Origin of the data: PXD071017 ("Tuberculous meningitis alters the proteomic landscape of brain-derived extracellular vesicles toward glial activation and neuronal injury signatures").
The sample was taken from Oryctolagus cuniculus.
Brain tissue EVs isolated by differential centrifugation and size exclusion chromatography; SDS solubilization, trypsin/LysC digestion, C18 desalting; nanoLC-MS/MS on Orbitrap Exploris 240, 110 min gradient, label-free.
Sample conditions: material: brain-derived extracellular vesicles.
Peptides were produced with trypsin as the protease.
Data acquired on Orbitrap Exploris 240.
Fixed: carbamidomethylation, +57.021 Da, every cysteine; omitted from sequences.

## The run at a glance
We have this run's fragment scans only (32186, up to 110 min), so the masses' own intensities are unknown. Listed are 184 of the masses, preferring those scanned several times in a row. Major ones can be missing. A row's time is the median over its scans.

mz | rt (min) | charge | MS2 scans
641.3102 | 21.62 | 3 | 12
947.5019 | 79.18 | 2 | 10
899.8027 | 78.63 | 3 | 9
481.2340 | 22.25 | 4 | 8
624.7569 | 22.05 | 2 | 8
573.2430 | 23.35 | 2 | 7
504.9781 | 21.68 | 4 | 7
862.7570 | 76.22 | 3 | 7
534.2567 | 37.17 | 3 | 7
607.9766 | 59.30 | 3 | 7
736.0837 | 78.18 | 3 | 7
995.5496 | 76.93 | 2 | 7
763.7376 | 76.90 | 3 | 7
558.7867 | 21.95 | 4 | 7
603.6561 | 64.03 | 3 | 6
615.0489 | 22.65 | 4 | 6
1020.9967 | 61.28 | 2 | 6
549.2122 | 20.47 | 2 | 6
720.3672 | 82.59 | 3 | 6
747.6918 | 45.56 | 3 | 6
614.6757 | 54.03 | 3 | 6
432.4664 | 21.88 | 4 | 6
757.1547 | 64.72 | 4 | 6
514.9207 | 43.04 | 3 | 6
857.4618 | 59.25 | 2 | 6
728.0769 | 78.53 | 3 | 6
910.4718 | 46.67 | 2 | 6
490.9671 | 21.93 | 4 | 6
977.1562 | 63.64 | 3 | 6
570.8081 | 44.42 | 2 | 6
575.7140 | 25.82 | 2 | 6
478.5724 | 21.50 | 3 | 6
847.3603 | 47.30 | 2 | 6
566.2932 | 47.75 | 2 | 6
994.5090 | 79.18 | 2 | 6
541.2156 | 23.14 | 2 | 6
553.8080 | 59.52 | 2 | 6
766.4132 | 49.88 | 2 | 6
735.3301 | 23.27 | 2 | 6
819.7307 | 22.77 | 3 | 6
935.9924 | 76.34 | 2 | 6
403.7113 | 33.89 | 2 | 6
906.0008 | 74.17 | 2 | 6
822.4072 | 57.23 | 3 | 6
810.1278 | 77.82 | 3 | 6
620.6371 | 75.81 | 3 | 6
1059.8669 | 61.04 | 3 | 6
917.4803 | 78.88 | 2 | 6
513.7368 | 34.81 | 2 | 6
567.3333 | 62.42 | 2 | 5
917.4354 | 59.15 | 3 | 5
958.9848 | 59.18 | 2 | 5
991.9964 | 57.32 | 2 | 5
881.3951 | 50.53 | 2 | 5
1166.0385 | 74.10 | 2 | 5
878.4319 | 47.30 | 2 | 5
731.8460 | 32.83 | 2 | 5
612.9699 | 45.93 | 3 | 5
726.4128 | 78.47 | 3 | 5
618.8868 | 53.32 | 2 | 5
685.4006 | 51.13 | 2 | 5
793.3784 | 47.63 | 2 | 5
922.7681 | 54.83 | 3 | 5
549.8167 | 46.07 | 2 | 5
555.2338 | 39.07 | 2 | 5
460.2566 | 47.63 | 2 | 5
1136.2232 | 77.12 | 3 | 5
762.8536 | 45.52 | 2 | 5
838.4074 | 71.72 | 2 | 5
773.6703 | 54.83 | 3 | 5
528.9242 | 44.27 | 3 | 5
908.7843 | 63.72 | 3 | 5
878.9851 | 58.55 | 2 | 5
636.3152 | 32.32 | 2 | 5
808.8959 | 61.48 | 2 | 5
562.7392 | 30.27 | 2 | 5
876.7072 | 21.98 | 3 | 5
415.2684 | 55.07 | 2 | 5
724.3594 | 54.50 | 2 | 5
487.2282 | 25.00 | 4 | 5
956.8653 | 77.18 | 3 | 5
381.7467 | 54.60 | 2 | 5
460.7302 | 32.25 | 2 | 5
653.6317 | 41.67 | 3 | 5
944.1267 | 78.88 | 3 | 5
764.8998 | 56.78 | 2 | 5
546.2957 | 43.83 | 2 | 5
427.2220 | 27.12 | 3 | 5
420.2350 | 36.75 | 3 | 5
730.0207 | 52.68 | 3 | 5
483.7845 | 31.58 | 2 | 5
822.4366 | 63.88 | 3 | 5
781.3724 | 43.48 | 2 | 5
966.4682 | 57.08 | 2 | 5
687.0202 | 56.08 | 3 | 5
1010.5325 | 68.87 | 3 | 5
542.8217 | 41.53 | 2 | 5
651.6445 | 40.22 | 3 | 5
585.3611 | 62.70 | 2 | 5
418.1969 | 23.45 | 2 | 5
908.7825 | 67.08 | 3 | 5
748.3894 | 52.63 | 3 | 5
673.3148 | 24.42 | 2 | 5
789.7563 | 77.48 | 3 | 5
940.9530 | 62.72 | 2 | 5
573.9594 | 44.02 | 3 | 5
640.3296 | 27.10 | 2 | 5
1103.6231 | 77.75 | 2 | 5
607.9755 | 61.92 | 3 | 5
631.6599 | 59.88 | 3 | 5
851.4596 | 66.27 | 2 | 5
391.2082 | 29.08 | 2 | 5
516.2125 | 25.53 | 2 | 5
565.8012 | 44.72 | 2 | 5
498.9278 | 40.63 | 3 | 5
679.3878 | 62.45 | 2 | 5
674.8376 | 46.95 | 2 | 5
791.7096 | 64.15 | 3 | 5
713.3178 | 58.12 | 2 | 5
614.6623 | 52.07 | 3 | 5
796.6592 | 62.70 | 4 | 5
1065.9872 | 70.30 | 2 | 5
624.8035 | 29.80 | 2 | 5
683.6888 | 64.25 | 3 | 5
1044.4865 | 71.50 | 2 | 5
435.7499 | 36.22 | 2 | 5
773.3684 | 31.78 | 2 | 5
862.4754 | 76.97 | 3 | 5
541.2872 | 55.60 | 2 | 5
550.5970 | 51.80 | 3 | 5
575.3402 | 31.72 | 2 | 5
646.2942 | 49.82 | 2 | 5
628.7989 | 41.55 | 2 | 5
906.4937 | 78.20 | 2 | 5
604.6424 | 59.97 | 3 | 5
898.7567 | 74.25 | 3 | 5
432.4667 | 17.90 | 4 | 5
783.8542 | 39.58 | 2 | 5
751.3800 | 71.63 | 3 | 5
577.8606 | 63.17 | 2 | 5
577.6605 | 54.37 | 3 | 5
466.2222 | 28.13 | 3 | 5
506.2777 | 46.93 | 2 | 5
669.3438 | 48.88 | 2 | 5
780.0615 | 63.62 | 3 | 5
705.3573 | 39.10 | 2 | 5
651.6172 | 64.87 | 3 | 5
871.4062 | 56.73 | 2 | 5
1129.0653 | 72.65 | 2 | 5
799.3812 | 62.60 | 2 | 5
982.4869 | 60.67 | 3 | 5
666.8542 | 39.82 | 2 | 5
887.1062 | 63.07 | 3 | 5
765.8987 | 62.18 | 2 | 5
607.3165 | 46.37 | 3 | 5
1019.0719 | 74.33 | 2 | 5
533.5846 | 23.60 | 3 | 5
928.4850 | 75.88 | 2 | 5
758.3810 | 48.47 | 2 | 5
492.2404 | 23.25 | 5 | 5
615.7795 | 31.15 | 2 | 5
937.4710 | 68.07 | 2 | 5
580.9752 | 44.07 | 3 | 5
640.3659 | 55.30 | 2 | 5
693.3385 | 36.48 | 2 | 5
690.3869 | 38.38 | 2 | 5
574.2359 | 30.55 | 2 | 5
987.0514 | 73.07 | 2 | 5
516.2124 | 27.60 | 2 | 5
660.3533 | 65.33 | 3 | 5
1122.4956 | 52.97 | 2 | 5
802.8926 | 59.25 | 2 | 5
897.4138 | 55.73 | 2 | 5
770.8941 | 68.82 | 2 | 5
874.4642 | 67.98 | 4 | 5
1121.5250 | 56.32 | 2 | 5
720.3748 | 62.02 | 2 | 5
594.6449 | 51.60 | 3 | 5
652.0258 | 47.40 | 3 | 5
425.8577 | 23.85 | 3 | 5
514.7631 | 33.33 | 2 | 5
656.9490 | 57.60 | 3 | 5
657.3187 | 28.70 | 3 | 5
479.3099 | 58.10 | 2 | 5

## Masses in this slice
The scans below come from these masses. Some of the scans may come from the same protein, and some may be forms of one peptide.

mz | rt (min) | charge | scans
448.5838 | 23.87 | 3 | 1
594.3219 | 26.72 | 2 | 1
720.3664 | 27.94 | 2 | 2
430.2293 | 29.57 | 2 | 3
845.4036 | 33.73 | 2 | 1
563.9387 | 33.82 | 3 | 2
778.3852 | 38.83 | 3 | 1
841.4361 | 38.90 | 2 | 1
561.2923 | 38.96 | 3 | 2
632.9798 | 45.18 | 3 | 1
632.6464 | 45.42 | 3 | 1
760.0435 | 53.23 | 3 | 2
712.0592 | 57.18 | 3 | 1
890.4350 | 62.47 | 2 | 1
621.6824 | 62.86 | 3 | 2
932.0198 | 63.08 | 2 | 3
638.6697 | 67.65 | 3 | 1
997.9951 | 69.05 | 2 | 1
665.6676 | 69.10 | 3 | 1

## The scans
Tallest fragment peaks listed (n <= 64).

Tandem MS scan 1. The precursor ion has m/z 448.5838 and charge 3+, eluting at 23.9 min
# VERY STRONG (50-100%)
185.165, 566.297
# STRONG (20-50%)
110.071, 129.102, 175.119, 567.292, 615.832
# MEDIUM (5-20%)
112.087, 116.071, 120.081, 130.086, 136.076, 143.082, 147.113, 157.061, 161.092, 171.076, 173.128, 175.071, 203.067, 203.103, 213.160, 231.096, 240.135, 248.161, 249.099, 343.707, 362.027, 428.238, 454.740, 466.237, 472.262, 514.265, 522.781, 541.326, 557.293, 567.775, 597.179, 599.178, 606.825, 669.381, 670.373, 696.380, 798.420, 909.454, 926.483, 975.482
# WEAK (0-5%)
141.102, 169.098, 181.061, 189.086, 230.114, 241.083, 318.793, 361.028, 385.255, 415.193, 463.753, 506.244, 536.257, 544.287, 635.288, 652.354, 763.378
Annotated peaks:
y1 +R 175.12
y5++ 343.71
y7++ +QE 472.26
y8++ +T 522.78
y9++ +S 566.30
y10++ +V 615.83
b2 +IV 213.16
y3-NH3 428.24
y4-NH3 541.33
y5-NH3 669.38
y6-NH3 798.42
y7-NH3 926.48
y8-NH3++ 514.27
y9-H2O++ 557.29
y10-H2O++ 606.83
a2 185.17
ST-CO internal 161.09
ST-H2O internal 171.08
ST internal 189.09
TQ internal 230.11
immonium R-NH3 112.09
Proposed peptide: IVSTQEQLNRR
Estimated probability: 99%

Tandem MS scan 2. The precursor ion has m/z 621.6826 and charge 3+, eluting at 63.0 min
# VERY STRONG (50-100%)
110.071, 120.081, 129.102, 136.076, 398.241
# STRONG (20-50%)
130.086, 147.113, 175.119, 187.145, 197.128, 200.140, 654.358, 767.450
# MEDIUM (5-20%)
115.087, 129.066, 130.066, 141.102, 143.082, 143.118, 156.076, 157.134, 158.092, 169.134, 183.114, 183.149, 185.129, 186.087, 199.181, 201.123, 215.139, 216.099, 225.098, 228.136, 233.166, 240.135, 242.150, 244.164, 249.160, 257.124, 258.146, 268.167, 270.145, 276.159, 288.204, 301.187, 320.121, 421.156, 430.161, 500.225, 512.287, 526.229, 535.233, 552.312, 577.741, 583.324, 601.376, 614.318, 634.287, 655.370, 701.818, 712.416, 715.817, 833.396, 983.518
Annotated peaks:
y1 +K 147.11
y3 +PG 301.19
y4 +P 398.24
y5 +N 512.29
y6 +A 583.32
y7 +A 654.36
y8 +L 767.45
b2 +IT 215.14
b6 614.32
b10 983.52
y1-H2O 129.10
y1-NH3 130.09
b2-H2O 197.13
b3-H2O 268.17
a2 187.15
IAG internal 242.15
AGQ internal 257.12
Proposed peptide: ITAVNDIAGQLLAANPPGK
Estimated probability: 99%

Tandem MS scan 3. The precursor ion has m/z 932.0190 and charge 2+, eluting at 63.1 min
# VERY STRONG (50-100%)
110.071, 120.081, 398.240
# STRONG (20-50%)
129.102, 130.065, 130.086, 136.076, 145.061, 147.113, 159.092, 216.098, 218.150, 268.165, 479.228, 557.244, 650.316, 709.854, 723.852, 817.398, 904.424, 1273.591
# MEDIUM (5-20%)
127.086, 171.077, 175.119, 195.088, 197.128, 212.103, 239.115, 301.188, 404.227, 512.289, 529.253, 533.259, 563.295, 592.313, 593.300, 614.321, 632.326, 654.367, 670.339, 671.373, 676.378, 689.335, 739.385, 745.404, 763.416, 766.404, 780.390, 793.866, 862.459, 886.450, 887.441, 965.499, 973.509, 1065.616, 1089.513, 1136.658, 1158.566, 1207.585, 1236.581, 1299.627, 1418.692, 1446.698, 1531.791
The same neutral mass as scan 2, in a different charge state and at about the same time. Recurring here: that scan's b6, y1, y3, y4, y5 and y7.
Annotated peaks:
y1 +K 147.11
y3 +PG 301.19
y4 +P 398.24
y5 +N 512.29
y7 +AA 654.37
y11 1065.62
y12 +A 1136.66
b6 614.32
y1-H2O 129.10
y1-NH3 130.09
b2-H2O 197.13
b3-H2O 268.17
b10-H2O 965.50
Proposed peptide: ITAVNDIAGQLLAANPPGK
Estimated probability: 90%
Probable second peptide in the scan: SGAFGHLFRPDNFIFGQSGAGNNWAK/3 at m/z 932.45, with b2 145.06, b3 216.10, y2 218.15, y5 632.33, b7 670.34, y8 817.40, b9 973.51, y11 1089.51, y12 1236.58, b13 1446.70

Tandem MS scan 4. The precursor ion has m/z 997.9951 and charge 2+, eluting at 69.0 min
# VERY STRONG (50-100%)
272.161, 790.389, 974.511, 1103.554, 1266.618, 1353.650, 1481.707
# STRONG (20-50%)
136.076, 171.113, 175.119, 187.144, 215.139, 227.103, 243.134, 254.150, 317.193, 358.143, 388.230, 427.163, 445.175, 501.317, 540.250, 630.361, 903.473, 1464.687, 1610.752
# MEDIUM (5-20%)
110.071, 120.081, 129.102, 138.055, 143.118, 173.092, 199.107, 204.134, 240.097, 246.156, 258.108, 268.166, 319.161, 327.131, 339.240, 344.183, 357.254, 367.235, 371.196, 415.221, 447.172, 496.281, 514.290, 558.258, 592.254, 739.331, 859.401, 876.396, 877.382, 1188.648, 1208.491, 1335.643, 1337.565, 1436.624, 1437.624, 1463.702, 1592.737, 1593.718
Annotated peaks:
y1 +R 175.12
y2 +A 246.16
y3 +A 317.19
y4 +A 388.23
y5 +L 501.32
y6 +E 630.36
y7 +C 790.39
y8 +L 903.47
y9 +A 974.51
y10 +E 1103.55
y11 +Y 1266.62
y12 +S 1353.65
y13 +Q 1481.71
y14 +E 1610.75
b2 +VA 171.11
b3 +T 272.16
b5 +LE 514.29
y12-H2O 1335.64
y13-H2O 1463.70
y13-NH3 1464.69
y14-H2O 1592.74
y14-NH3 1593.72
b3-H2O 254.15
b4-H2O 367.24
b5-H2O 496.28
a2 143.12
AT internal 173.09
TL-CO internal 187.14
TL internal 215.14
EQ-H2O internal 240.10
LE internal 243.13
EQ internal 258.11
TLE internal 344.18
LEQ internal 371.20
ATLE internal 415.22
immonium Y 136.08
Proposed peptide: VATLEQSYEALCELAAAR
Estimated probability: 99%

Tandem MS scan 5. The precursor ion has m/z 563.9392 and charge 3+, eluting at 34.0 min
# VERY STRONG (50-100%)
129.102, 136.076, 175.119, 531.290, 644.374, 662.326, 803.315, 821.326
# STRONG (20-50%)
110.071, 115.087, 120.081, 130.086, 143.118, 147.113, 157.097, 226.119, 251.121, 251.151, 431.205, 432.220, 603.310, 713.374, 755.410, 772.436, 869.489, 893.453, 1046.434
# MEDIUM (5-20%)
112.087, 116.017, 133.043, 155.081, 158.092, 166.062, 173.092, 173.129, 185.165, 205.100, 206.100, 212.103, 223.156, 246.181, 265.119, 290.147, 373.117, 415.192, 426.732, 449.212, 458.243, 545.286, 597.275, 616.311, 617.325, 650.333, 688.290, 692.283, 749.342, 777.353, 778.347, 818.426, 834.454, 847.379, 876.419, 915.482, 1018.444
Annotated peaks:
y1 +R 175.12
y3 +QE 432.22
y4 +V 531.29
y5 +L 644.37
y6 +Q 772.44
y7 +P 869.49
b3 +EYR 449.21
b6 +PCD 821.33
b8 +PQ 1046.43
y1-NH3 158.09
y3-NH3 415.19
y6-NH3 755.41
y7-NH3++ 426.73
b3-H2O 431.21
b5-H2O 688.29
b6-H2O 803.32
b12-H2O++ 749.34
a2 265.12
a8 1018.44
PQ internal 226.12
PCD internal 373.12
immonium R-NH3 112.09
immonium C(cam) 133.04
immonium Y 136.08
Proposed peptide: EYRPCDPQLVQER
Estimated probability: 99%

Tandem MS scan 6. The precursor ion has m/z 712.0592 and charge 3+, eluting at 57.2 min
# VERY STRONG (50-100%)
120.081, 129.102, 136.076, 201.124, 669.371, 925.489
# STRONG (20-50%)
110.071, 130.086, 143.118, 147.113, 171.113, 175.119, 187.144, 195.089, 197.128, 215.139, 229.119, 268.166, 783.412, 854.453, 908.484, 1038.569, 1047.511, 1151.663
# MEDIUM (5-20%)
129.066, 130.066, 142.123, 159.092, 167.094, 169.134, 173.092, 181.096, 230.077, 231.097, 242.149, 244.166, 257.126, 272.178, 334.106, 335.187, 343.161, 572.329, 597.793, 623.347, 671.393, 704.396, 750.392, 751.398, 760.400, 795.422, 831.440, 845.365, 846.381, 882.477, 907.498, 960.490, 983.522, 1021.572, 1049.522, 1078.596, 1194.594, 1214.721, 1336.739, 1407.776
Against scan 2, the neutral mass is about 271.13 Da heavier. The peaks in common include that scan's b2 and b10. Moved by the same mass: that scan's y4 to 669.37 (y6 here), y5 to 783.41 (y7 here), y6 to 854.45 (y8 here), y7 to 925.49 (y9 here), y8 to 1038.57 (y10 here).
Annotated peaks:
y1 +R 175.12
y6 669.37
y6++ 335.19
y7 +N 783.41
y8 +A 854.45
y9 +A 925.49
y10 +L 1038.57
y11 +L 1151.66
y13 +GQ 1336.74
y14 +A 1407.78
y14++ 704.40
b2 +IT 215.14
b10 983.52
b2-H2O 197.13
b3-H2O 268.17
b11-H2O 1078.60
a2 187.14
IAG internal 242.15
AGQ internal 257.13
NDI internal 343.16
Proposed peptide: ITAVNDIAGQLLAANPPGKDR
Estimated probability: 99%
Probable second peptide in the scan: DLFSEAHSEFLK/2 at m/z 711.85, with y1 147.11, b2 229.12, y5 623.35, y6 760.40, y7 831.44, y9 1047.51

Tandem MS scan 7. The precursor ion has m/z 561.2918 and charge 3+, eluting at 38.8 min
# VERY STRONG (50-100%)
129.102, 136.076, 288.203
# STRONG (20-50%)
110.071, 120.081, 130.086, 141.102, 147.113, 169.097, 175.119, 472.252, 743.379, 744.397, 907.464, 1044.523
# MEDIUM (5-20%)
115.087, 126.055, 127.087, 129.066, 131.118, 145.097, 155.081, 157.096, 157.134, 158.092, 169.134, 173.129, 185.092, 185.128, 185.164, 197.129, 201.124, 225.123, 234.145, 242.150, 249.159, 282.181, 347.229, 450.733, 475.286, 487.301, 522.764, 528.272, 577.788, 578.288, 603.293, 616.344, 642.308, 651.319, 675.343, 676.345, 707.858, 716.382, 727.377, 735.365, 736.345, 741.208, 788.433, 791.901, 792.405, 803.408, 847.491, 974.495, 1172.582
Annotated peaks:
y1 +R 175.12
y4 +LQA 487.30
y5 +E 616.34
y6 +Q 744.40
y7 +Y 907.46
y8 +H 1044.52
y8++ 522.76
y9 +Q 1172.58
y10++ +E 651.32
y11++ +L 707.86
y12++ +A 743.38
y13++ +P 791.90
y13+++ 528.27
b2 +VP 197.13
y1-NH3 158.09
y6-NH3 727.38
y9-H2O++ 577.79
y9-NH3++ 578.29
y10-H2O++ 642.31
a2 169.13
PA-CO internal 141.10
AL-CO internal 157.13
PA internal 169.10
AL internal 185.13
LQ internal 242.15
PAL internal 282.18
PALEQH internal 676.35
immonium H 110.07
immonium Y 136.08
y13++ isotope 792.41
Proposed peptide: VPALEQHYQELQAR
Estimated probability: 99%
Probable second peptide in the scan: YGPSLMPGGNK/2 at m/z 560.78, with y1 147.11, y5 472.25, y6 603.29, y7 716.38, y8 803.41

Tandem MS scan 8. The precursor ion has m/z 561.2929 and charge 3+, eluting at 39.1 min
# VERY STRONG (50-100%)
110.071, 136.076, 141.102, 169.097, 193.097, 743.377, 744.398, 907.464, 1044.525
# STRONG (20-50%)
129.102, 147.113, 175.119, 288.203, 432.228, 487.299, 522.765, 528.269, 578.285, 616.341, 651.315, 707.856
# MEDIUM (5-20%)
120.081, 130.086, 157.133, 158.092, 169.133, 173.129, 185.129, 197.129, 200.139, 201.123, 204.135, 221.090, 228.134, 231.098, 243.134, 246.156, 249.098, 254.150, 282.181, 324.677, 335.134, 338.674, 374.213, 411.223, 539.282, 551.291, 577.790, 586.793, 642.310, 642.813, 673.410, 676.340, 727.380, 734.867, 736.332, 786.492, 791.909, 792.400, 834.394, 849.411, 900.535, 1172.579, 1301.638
The same precursor as scan 7 and at about the same time. The peaks in common include scan 7's y8, y8++, y9, y10++, y11++, y12++, y13++ and y13+++.
Annotated peaks:
y1 +R 175.12
y2 +A 246.16
y3 +Q 374.21
y4 +L 487.30
y5 +E 616.34
y6 +Q 744.40
y7 +Y 907.46
y8 +H 1044.53
y8++ 522.77
y9 +Q 1172.58
y9++ 586.79
y10++ +E 651.32
y11++ +L 707.86
y12++ +A 743.38
y13++ +P 791.91
y13+++ 528.27
b2 +VP 197.13
y1-NH3 158.09
y6-NH3 727.38
y9-H2O++ 577.79
y9-NH3++ 578.29
y10-H2O++ 642.31
y12-NH3++ 734.87
a2 169.13
PA-CO internal 141.10
AL-CO internal 157.13
PA internal 169.10
AL internal 185.13
LE internal 243.13
PAL internal 282.18
PALE internal 411.22
PALEQ internal 539.28
PALEQH internal 676.34
immonium H 110.07
immonium Y 136.08
y10-H2O++ isotope 642.81
Proposed peptide: VPALEQHYQELQAR
Estimated probability: 99%
Probable second peptide in the scan: GYNLLKPMGK/2 at m/z 560.81, with y1 147.11, y2 204.14, b2 221.09, b3 335.13, y4 432.23, y6 673.41, y7 786.49, y8 900.54

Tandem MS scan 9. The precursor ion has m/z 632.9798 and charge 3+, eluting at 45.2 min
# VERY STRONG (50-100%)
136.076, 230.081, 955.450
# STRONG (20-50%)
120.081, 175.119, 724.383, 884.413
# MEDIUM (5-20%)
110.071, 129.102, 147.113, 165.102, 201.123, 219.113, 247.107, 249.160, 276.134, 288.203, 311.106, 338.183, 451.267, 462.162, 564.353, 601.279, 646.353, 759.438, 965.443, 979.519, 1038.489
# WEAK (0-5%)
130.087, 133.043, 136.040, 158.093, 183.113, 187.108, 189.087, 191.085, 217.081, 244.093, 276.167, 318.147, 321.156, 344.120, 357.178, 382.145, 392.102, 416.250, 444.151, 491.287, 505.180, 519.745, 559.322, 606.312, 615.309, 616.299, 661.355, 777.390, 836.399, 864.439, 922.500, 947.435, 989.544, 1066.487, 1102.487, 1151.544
Annotated peaks:
y1 +K 147.11
y4 +SKE 491.29
y5 +D 606.31
y7 +TE 836.40
y8 +E 965.44
y10 +SV 1151.54
b2 +FQ 276.13
y1-H2O 129.10
y1-NH3 130.09
y8-H2O 947.44
immonium F 120.08
Proposed peptide: FQIQDISVETEDSKEK at M+1
Estimated probability: 90%

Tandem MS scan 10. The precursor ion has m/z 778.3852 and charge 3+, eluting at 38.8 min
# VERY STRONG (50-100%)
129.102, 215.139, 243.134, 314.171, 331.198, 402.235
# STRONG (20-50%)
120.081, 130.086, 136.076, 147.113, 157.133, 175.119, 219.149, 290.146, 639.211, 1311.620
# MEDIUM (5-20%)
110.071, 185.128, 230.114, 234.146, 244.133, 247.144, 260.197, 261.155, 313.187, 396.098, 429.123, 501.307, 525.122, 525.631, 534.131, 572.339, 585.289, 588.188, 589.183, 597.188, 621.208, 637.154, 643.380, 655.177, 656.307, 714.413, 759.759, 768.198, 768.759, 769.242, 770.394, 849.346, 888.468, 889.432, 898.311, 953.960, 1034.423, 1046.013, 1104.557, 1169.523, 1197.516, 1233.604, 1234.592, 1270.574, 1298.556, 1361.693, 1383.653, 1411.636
Annotated peaks:
y1 +K 147.11
y2 +S 234.15
y3 +P 331.20
y4 +A 402.24
y5 +V 501.31
y6 +A 572.34
y7 +A 643.38
y8 +A 714.41
y10 +SS 888.47
y12 +TD 1104.56
y13 +E 1233.60
y14 +K 1361.69
y18++ 889.43
y19++ +E 953.96
y21++ +AI 1046.01
b2 +LE 243.13
b3 +A 314.17
y1-H2O 129.10
y1-NH3 130.09
y3-H2O 313.19
a2 215.14
AI-CO internal 157.13
AI internal 185.13
SAA internal 230.11
Proposed peptide: LEAIEDDSVKETDSSAAAVAPSK
Estimated probability: 99%

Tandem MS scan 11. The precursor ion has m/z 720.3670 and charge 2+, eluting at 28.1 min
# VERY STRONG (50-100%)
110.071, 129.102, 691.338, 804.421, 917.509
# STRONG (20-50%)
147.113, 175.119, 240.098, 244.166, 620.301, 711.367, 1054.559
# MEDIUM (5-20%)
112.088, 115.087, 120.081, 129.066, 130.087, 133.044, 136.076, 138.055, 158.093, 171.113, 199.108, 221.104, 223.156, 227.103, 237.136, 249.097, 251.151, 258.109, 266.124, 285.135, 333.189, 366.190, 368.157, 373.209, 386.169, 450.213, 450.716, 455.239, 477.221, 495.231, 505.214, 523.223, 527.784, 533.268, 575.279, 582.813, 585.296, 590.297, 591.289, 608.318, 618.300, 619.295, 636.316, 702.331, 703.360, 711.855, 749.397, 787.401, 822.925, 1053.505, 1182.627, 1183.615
Annotated peaks:
y1 +R 175.12
y3 +TG 333.19
y5 +AE 533.27
y6 +S 620.30
y7 +A 691.34
y8 +L 804.42
y9 +L 917.51
y10 +H 1054.56
y10++ 527.78
y11 +Q 1182.63
b2 +EQ 258.11
b3 +Q 386.17
b4 +H 523.22
b5 +L 636.32
b6 +L 749.40
y1-NH3 158.09
y8-NH3 787.40
y11-H2O++ 582.81
b2-H2O 240.10
b3-H2O 368.16
b4-H2O 505.21
b5-H2O 618.30
b5-NH3 619.30
b6-H2O++ 366.19
a4 495.23
a5 608.32
parent-H2O++ 711.37
parent-NH3++ 711.86
HL-CO internal 223.16
HL internal 251.15
QH internal 266.12
immonium H 110.07
immonium R-NH3 112.09
Proposed peptide: EQQHLLASAETGR
Estimated probability: 99%

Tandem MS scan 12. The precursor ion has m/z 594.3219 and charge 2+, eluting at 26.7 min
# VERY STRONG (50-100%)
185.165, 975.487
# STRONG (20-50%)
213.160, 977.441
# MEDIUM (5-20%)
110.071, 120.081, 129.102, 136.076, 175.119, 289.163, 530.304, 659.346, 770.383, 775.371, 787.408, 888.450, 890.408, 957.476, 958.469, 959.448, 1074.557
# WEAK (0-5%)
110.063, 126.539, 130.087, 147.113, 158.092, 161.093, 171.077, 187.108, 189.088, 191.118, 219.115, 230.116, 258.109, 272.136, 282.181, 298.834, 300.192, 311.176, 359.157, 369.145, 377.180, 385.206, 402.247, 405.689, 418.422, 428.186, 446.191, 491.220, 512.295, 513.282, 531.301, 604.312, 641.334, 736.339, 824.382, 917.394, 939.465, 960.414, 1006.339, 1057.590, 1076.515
Annotated peaks:
y1 +R 175.12
y2 +N 289.16
y3 +L 402.25
y4 +Q 530.30
y5 +E 659.35
y6 +Q 787.41
y7 +T 888.45
y8 +S 975.49
y9 +V 1074.56
b2 +IV 213.16
b3 +S 300.19
y1-NH3 158.09
y2-NH3 272.14
y4-H2O 512.30
y4-NH3 513.28
y5-H2O 641.33
y6-NH3 770.38
y6-H2O++ 385.21
y8-H2O 957.48
y8-NH3 958.47
b3-H2O 282.18
a2 185.17
ST-CO internal 161.09
ST-H2O internal 171.08
VS internal 187.11
ST internal 189.09
TQ internal 230.12
QE internal 258.11
TQE internal 359.16
STQE internal 446.19
Proposed peptide: IVSTQEQLNR
Estimated probability: 99%

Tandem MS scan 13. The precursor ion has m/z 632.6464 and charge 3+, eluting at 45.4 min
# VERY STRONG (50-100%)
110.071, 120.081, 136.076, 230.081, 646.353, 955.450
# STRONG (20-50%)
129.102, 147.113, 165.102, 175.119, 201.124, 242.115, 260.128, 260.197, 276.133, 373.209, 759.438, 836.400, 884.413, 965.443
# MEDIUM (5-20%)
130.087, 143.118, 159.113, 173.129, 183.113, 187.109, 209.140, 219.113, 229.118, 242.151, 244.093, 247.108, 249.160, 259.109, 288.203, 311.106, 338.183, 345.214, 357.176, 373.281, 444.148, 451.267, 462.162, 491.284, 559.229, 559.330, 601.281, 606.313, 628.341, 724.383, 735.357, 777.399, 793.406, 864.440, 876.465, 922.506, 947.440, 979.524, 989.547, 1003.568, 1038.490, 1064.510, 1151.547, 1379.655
Annotated peaks:
y1 +K 147.11
y4 +SKE 491.28
y5 +D 606.31
y6 +E 735.36
y7 +T 836.40
y8 +E 965.44
y9 +V 1064.51
y10 +S 1151.55
y12 +DI 1379.66
b2 +FQ 276.13
y1-H2O 129.10
y1-NH3 130.09
y8-H2O 947.44
b2-NH3 259.11
IQD internal 357.18
immonium F 120.08
Proposed peptide: FQIQDISVETEDSKEK
Estimated probability: 99%
Probable second peptide in the scan: YM[Oxidation]ACCLLYR/2 at m/z 633.28, with y1 175.12, b2 311.11, y2 338.18, y3 451.27, y5 724.38, y6 884.41, y7 955.45

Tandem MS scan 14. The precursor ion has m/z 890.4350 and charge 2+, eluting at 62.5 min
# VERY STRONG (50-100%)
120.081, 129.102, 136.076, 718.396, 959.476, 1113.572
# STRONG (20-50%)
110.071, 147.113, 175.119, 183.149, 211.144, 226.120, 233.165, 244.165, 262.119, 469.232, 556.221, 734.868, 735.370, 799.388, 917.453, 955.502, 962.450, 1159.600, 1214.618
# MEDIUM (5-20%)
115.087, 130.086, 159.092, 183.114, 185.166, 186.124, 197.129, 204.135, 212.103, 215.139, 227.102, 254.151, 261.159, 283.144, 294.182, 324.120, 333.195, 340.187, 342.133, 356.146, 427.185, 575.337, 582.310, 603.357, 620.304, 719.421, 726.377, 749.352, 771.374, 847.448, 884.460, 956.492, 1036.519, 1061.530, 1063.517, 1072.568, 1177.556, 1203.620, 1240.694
Annotated peaks:
y1 +K 147.11
y2 +F 294.18
y6 718.40
y7 +E 847.45
y9 +TD 1063.52
y10 +N 1177.56
b3 +FGG 262.12
y1-H2O 129.10
y1-NH3 130.09
immonium F 120.08
Proposed peptide: FGGVELNTDEPPMVFK
Estimated probability: 99%

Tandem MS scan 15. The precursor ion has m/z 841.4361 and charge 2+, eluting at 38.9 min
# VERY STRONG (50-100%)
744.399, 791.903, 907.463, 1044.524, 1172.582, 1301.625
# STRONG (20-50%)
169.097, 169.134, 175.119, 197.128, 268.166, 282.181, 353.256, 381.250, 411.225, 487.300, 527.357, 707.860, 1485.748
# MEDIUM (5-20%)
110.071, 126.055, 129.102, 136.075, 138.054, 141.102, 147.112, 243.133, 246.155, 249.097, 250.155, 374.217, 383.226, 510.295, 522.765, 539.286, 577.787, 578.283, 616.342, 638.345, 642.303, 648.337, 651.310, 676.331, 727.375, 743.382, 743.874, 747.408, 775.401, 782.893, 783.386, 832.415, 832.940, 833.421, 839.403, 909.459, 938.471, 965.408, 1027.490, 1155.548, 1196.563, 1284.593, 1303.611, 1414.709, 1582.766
The same neutral mass as scan 8, at another charge and at about the same time. Recurring here: scan 8's y7, y8, y8++, y9, y10++, y11++, y12++ and y13++.
Annotated peaks:
y1 +R 175.12
y2 +A 246.16
y3 +Q 374.22
y4 +L 487.30
y5 +E 616.34
y6 +Q 744.40
y7 +Y 907.46
y8 +H 1044.52
y8++ 522.77
y9 +Q 1172.58
y10 +E 1301.63
y10++ 651.31
y11 +L 1414.71
y11++ 707.86
y12 +A 1485.75
y12++ 743.38
y13++ +P 791.90
b2 +VP 197.13
b3 +A 268.17
b4 +L 381.25
b5 +E 510.30
b8 +QHY 938.47
y6-NH3 727.38
y8-NH3 1027.49
y9-NH3 1155.55
y9-H2O++ 577.79
y9-NH3++ 578.28
y10-NH3 1284.59
y13-H2O++ 782.89
y13-NH3++ 783.39
b3-H2O 250.16
a2 169.13
a4 353.26
PA-CO internal 141.10
PA internal 169.10
LE internal 243.13
PAL internal 282.18
PALE internal 411.23
PALEQ internal 539.29
immonium H 110.07
immonium Y 136.08
Proposed peptide: VPALEQHYQELQAR
Estimated probability: 99%

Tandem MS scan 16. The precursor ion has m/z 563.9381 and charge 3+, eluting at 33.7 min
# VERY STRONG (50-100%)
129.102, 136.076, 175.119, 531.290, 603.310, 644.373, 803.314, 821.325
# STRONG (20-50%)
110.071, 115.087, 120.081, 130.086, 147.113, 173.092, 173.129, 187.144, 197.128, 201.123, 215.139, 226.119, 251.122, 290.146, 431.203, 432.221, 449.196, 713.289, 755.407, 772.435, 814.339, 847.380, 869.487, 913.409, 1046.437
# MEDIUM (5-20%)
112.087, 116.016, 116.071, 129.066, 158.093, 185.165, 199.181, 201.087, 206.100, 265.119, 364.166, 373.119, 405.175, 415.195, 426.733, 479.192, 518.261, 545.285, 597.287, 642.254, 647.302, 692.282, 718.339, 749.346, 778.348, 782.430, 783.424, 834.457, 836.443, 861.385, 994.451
The same precursor as scan 5 and at about the same time. Recurring here: that scan's b6, b8, y1, y3, y4, y5, y6 and y7.
Annotated peaks:
y1 +R 175.12
y3 +QE 432.22
y4 +V 531.29
y5 +L 644.37
y6 +Q 772.44
y7 +P 869.49
b6 821.33
b8 +PQ 1046.44
y1-NH3 158.09
y3-NH3 415.20
y6-NH3 755.41
y7-NH3++ 426.73
b3-H2O 431.20
b6-H2O 803.31
b12-H2O++ 749.35
a2 265.12
PQ internal 226.12
PCD internal 373.12
immonium R-NH3 112.09
immonium Y 136.08
Proposed peptide: EYRPCDPQLVQER
Estimated probability: 99%
Probable second peptide in the scan: MFEDPETTR/2 at m/z 563.25, with y5 603.31, y6 718.34, y7 847.38, y8 994.45

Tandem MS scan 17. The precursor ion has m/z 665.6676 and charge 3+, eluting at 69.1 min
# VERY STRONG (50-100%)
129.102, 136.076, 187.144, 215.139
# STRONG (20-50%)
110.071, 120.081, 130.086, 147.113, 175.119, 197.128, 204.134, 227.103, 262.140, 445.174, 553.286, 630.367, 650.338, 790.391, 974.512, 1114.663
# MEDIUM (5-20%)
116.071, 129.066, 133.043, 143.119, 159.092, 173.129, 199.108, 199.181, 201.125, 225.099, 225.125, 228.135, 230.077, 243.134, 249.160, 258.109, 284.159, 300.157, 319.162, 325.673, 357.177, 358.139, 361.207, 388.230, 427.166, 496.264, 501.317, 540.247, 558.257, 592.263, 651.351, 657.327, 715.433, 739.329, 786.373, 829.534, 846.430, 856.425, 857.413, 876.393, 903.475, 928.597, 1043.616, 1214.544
Same neutral mass as scan 4, at another charge and at about the same time. The peaks in common include that scan's y1, y4, y5, y7, y8 and y9.
Annotated peaks:
y1 +R 175.12
y4 +AAA 388.23
y5 +L 501.32
y7 +CE 790.39
y8 +L 903.48
y9 +A 974.51
a2 143.12
immonium C(cam) 133.04
immonium Y 136.08
Proposed peptide: VATLEQSYEALCELAAAR
Estimated probability: 90%

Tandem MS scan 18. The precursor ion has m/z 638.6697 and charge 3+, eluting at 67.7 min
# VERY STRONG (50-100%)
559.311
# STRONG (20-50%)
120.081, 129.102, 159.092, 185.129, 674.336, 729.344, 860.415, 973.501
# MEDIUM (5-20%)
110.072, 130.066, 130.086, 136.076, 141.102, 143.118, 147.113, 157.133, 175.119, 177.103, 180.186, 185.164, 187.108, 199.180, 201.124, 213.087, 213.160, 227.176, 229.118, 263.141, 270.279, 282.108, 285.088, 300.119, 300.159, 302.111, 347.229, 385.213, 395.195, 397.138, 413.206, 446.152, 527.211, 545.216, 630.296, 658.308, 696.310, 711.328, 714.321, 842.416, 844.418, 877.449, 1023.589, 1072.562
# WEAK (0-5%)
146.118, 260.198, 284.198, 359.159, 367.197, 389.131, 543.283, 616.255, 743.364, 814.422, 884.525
Annotated peaks:
y1 +K 147.11
y2 +I 260.20
y3 +S 347.23
y5 +PD 559.31
y6 +D 674.34
y7 +W 860.42
y8 +I 973.50
y9 +V 1072.56
b2 +IA 185.13
b3 +V 284.20
b6 +GSD 543.28
b8 +AD 729.34
y1-H2O 129.10
y1-NH3 130.09
b8-H2O 711.33
a2 157.13
LV-CO internal 185.16
SI internal 201.12
DP internal 213.09
LV internal 213.16
DL internal 229.12
PDS-H2O internal 282.11
PDS internal 300.12
VGSD internal 359.16
SDAD internal 389.13
PDSI internal 413.21
immonium W 159.09
Proposed peptide: IAVGSDADLVIWDPDSIK
Estimated probability: 99%

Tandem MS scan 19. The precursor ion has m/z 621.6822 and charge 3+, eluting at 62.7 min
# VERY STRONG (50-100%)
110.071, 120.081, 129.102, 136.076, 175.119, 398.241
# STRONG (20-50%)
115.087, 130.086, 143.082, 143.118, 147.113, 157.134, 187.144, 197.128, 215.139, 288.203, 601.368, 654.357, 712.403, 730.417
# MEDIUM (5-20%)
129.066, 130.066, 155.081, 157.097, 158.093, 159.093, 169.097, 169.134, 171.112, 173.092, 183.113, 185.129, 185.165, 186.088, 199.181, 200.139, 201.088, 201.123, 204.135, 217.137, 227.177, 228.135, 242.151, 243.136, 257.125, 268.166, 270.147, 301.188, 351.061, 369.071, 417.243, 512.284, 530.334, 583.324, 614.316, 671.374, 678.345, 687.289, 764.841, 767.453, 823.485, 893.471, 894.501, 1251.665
Same precursor as scan 2 and at about the same time. The peaks in common include scan 2's b2, b6, y1, y3, y4, y5, y6 and y7.
Annotated peaks:
y1 +K 147.11
y2 +G 204.14
y3 +P 301.19
y4 +P 398.24
y5 +N 512.28
y6 +A 583.32
y7 +A 654.36
b2 +IT 215.14
b6 614.32
y1-H2O 129.10
y1-NH3 130.09
b2-H2O 197.13
b3-H2O 268.17
a2 187.14
IAG internal 242.15
AGQ internal 257.13
Proposed peptide: ITAVNDIAGQLLAANPPGK
Estimated probability: 99%

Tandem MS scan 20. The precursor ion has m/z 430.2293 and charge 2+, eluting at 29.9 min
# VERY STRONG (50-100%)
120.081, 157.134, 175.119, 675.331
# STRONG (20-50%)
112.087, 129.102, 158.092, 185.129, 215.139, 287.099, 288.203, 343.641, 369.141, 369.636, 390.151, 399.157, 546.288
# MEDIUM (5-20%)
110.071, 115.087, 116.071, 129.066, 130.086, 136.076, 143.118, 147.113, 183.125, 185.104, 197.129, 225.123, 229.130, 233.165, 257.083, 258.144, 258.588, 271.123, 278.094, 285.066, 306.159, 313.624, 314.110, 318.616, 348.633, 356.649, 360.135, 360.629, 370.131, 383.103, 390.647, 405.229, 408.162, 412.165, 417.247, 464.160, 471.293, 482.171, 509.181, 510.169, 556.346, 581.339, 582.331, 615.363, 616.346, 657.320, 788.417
Annotated peaks:
y1 +R 175.12
y2 +I 288.20
y3 +E 417.25
y4 +E 546.29
y5 +E 675.33
y6 +L 788.42
b2 +AL 185.13
y1-NH3 158.09
y5-H2O 657.32
a2 157.13
immonium R-NH3 112.09
Proposed peptide: ALEEEIR
Estimated probability: 99%

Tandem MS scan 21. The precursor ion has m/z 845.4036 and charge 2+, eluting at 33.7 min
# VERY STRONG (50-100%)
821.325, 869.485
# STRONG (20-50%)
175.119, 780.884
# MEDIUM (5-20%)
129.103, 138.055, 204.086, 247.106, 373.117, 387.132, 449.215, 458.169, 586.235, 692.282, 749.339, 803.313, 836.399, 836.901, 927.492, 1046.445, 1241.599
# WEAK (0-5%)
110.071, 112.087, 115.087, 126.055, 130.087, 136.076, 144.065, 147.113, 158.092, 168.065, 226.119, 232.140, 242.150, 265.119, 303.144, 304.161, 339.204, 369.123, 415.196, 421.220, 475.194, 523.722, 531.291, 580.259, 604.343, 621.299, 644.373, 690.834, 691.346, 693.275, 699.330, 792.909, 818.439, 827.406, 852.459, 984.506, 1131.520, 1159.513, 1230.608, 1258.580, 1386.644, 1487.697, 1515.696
The same neutral mass as scan 16, at another charge and at about the same time. Recurring here: scan 16's b6, b8, y1, y4, y5 and y7.
Annotated peaks:
y1 +R 175.12
y2 +E 304.16
y4 +VQ 531.29
y5 +L 644.37
y7 +PQ 869.49
y8 +D 984.51
y10 +PC 1241.60
y10++ 621.30
y12++ +YR 780.88
b3 +EYR 449.22
b6 +PCD 821.33
b8 +PQ 1046.45
b8++ 523.72
b9 +L 1159.51
b9++ 580.26
b10 +V 1258.58
b11 +Q 1386.64
b12 +E 1515.70
y1-NH3 158.09
y3-NH3 415.20
y7-NH3 852.46
y11-NH3++ 690.83
b6-H2O 803.31
b12-H2O++ 749.34
a2 265.12
a3 421.22
a9 1131.52
a12 1487.70
parent-H2O++ 836.40
parent-NH3++ 836.90
PQ internal 226.12
QL internal 242.15
PQL internal 339.20
PCD internal 373.12
immonium R-NH3 112.09
immonium Y 136.08
Proposed peptide: EYRPCDPQLVQER
Estimated probability: 99%

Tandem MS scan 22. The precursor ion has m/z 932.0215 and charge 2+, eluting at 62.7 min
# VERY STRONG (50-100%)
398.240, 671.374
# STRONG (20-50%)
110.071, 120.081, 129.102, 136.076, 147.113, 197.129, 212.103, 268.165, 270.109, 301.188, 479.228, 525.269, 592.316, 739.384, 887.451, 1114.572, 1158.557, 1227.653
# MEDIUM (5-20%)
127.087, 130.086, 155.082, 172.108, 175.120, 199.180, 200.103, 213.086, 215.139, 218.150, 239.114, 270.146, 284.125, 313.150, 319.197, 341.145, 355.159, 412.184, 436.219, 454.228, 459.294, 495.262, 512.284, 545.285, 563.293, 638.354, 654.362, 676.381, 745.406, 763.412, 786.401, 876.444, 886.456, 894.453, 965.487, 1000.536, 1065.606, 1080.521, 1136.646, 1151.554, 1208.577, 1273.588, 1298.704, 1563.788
The same neutral mass as scan 2, in a different charge state and at about the same time. Shared peaks include that scan's b2, y1, y3, y4, y5 and y7.
Annotated peaks:
y1 +K 147.11
y3 +PG 301.19
y4 +P 398.24
y5 +N 512.28
y7 +AA 654.36
y11 1065.61
y12 +A 1136.65
b2 +IT 215.14
y1-H2O 129.10
y1-NH3 130.09
b2-H2O 197.13
b3-H2O 268.17
Proposed peptide: ITAVNDIAGQLLAANPPGK
Estimated probability: 90%
Probable second peptide in the scan: LLGPDAAINLTDPDGALAK/2 at m/z 933.00, with y2 218.15, y5 459.29, b7 638.35, y7 671.37, y8 786.40, y9 887.45, y10 1000.54, y11 1114.57, y12 1227.65, y13 1298.70

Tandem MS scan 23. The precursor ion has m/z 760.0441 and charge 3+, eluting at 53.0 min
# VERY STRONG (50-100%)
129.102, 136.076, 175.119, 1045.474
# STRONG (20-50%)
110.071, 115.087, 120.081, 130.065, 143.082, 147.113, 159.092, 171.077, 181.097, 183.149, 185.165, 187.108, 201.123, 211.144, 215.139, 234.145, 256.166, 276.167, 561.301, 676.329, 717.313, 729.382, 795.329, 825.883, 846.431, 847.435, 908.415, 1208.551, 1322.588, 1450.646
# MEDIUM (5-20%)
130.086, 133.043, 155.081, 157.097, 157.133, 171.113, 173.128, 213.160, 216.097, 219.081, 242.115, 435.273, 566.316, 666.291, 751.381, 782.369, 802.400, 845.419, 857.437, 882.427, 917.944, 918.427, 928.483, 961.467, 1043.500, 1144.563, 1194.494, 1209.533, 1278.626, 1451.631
Annotated peaks:
y1 +R 175.12
y2 +T 276.17
y5 +CTE 666.29
y6 +E 795.33
y7 +L 908.42
y8 +H 1045.47
y9 +Y 1208.55
y10 +N 1322.59
y11 +Q 1450.65
y12++ +I 782.37
y13++ +S 825.88
y14++ +L 882.43
y15++ +A 917.94
y16++ +S 961.47
b2 +AA 143.08
b3 +L 256.17
y11-NH3++ 717.31
b19-H2O++ 1043.50
a2 115.09
LS-CO internal 173.13
LS internal 201.12
LT internal 215.14
immonium H 110.07
immonium C(cam) 133.04
immonium Y 136.08
Proposed peptide: AALTSALSIQNYHLECTETR
Estimated probability: 99%

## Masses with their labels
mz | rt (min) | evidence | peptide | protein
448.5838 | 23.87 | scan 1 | IVSTQEQLNRR | SPTBN2
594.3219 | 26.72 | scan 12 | IVSTQEQLNR | SPTBN2
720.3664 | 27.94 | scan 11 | EQQHLLASAETGR | SPTBN2
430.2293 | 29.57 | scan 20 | ALEEEIR | SPTBN2
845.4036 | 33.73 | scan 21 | EYRPCDPQLVQER | SPTBN2
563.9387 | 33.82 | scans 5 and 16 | EYRPCDPQLVQER | SPTBN2
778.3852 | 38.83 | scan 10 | LEAIEDDSVKETDSSAAAVAPSK | USP14
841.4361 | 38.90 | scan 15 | VPALEQHYQELQAR | SPTBN2
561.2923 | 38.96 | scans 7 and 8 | VPALEQHYQELQAR | SPTBN2
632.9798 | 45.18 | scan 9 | FQIQDISVETEDSKEK at M+1 | SPTBN2
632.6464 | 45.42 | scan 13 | FQIQDISVETEDSKEK | SPTBN2
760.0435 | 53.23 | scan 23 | AALTSALSIQNYHLECTETR | SPTBN2
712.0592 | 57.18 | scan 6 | ITAVNDIAGQLLAANPPGKDR | SPTBN2
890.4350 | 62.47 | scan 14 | FGGVELNTDEPPMVFK | USP14
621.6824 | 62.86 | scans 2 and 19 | ITAVNDIAGQLLAANPPGK | SPTBN2
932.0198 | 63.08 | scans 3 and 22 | ITAVNDIAGQLLAANPPGK | SPTBN2
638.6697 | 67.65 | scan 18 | IAVGSDADLVIWDPDSIK | DPYSL2
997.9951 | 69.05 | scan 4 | VATLEQSYEALCELAAAR | SPTBN2
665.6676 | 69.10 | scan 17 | VATLEQSYEALCELAAAR | SPTBN2

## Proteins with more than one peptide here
- Scans 1, 2, 3, 4, 5, 6, 7, 8, 9, 11, 12, 13, 15, 16, 17, 19, 20, 21, 22 and 23: 11 peptides of Spectrin beta chain (SPTBN2, G1T7I5). These scans cover residues 194-209, 637-667, 693-705, 825-831, 861-874, 942-973 and 986-1005 of its 2422 residues.
- Scans 10 and 14: 2 peptides of Ubiquitin carboxyl-terminal hydrolase 14 (USP14, P40826). These scans cover residues 15-30 and 215-237 of its 493 residues.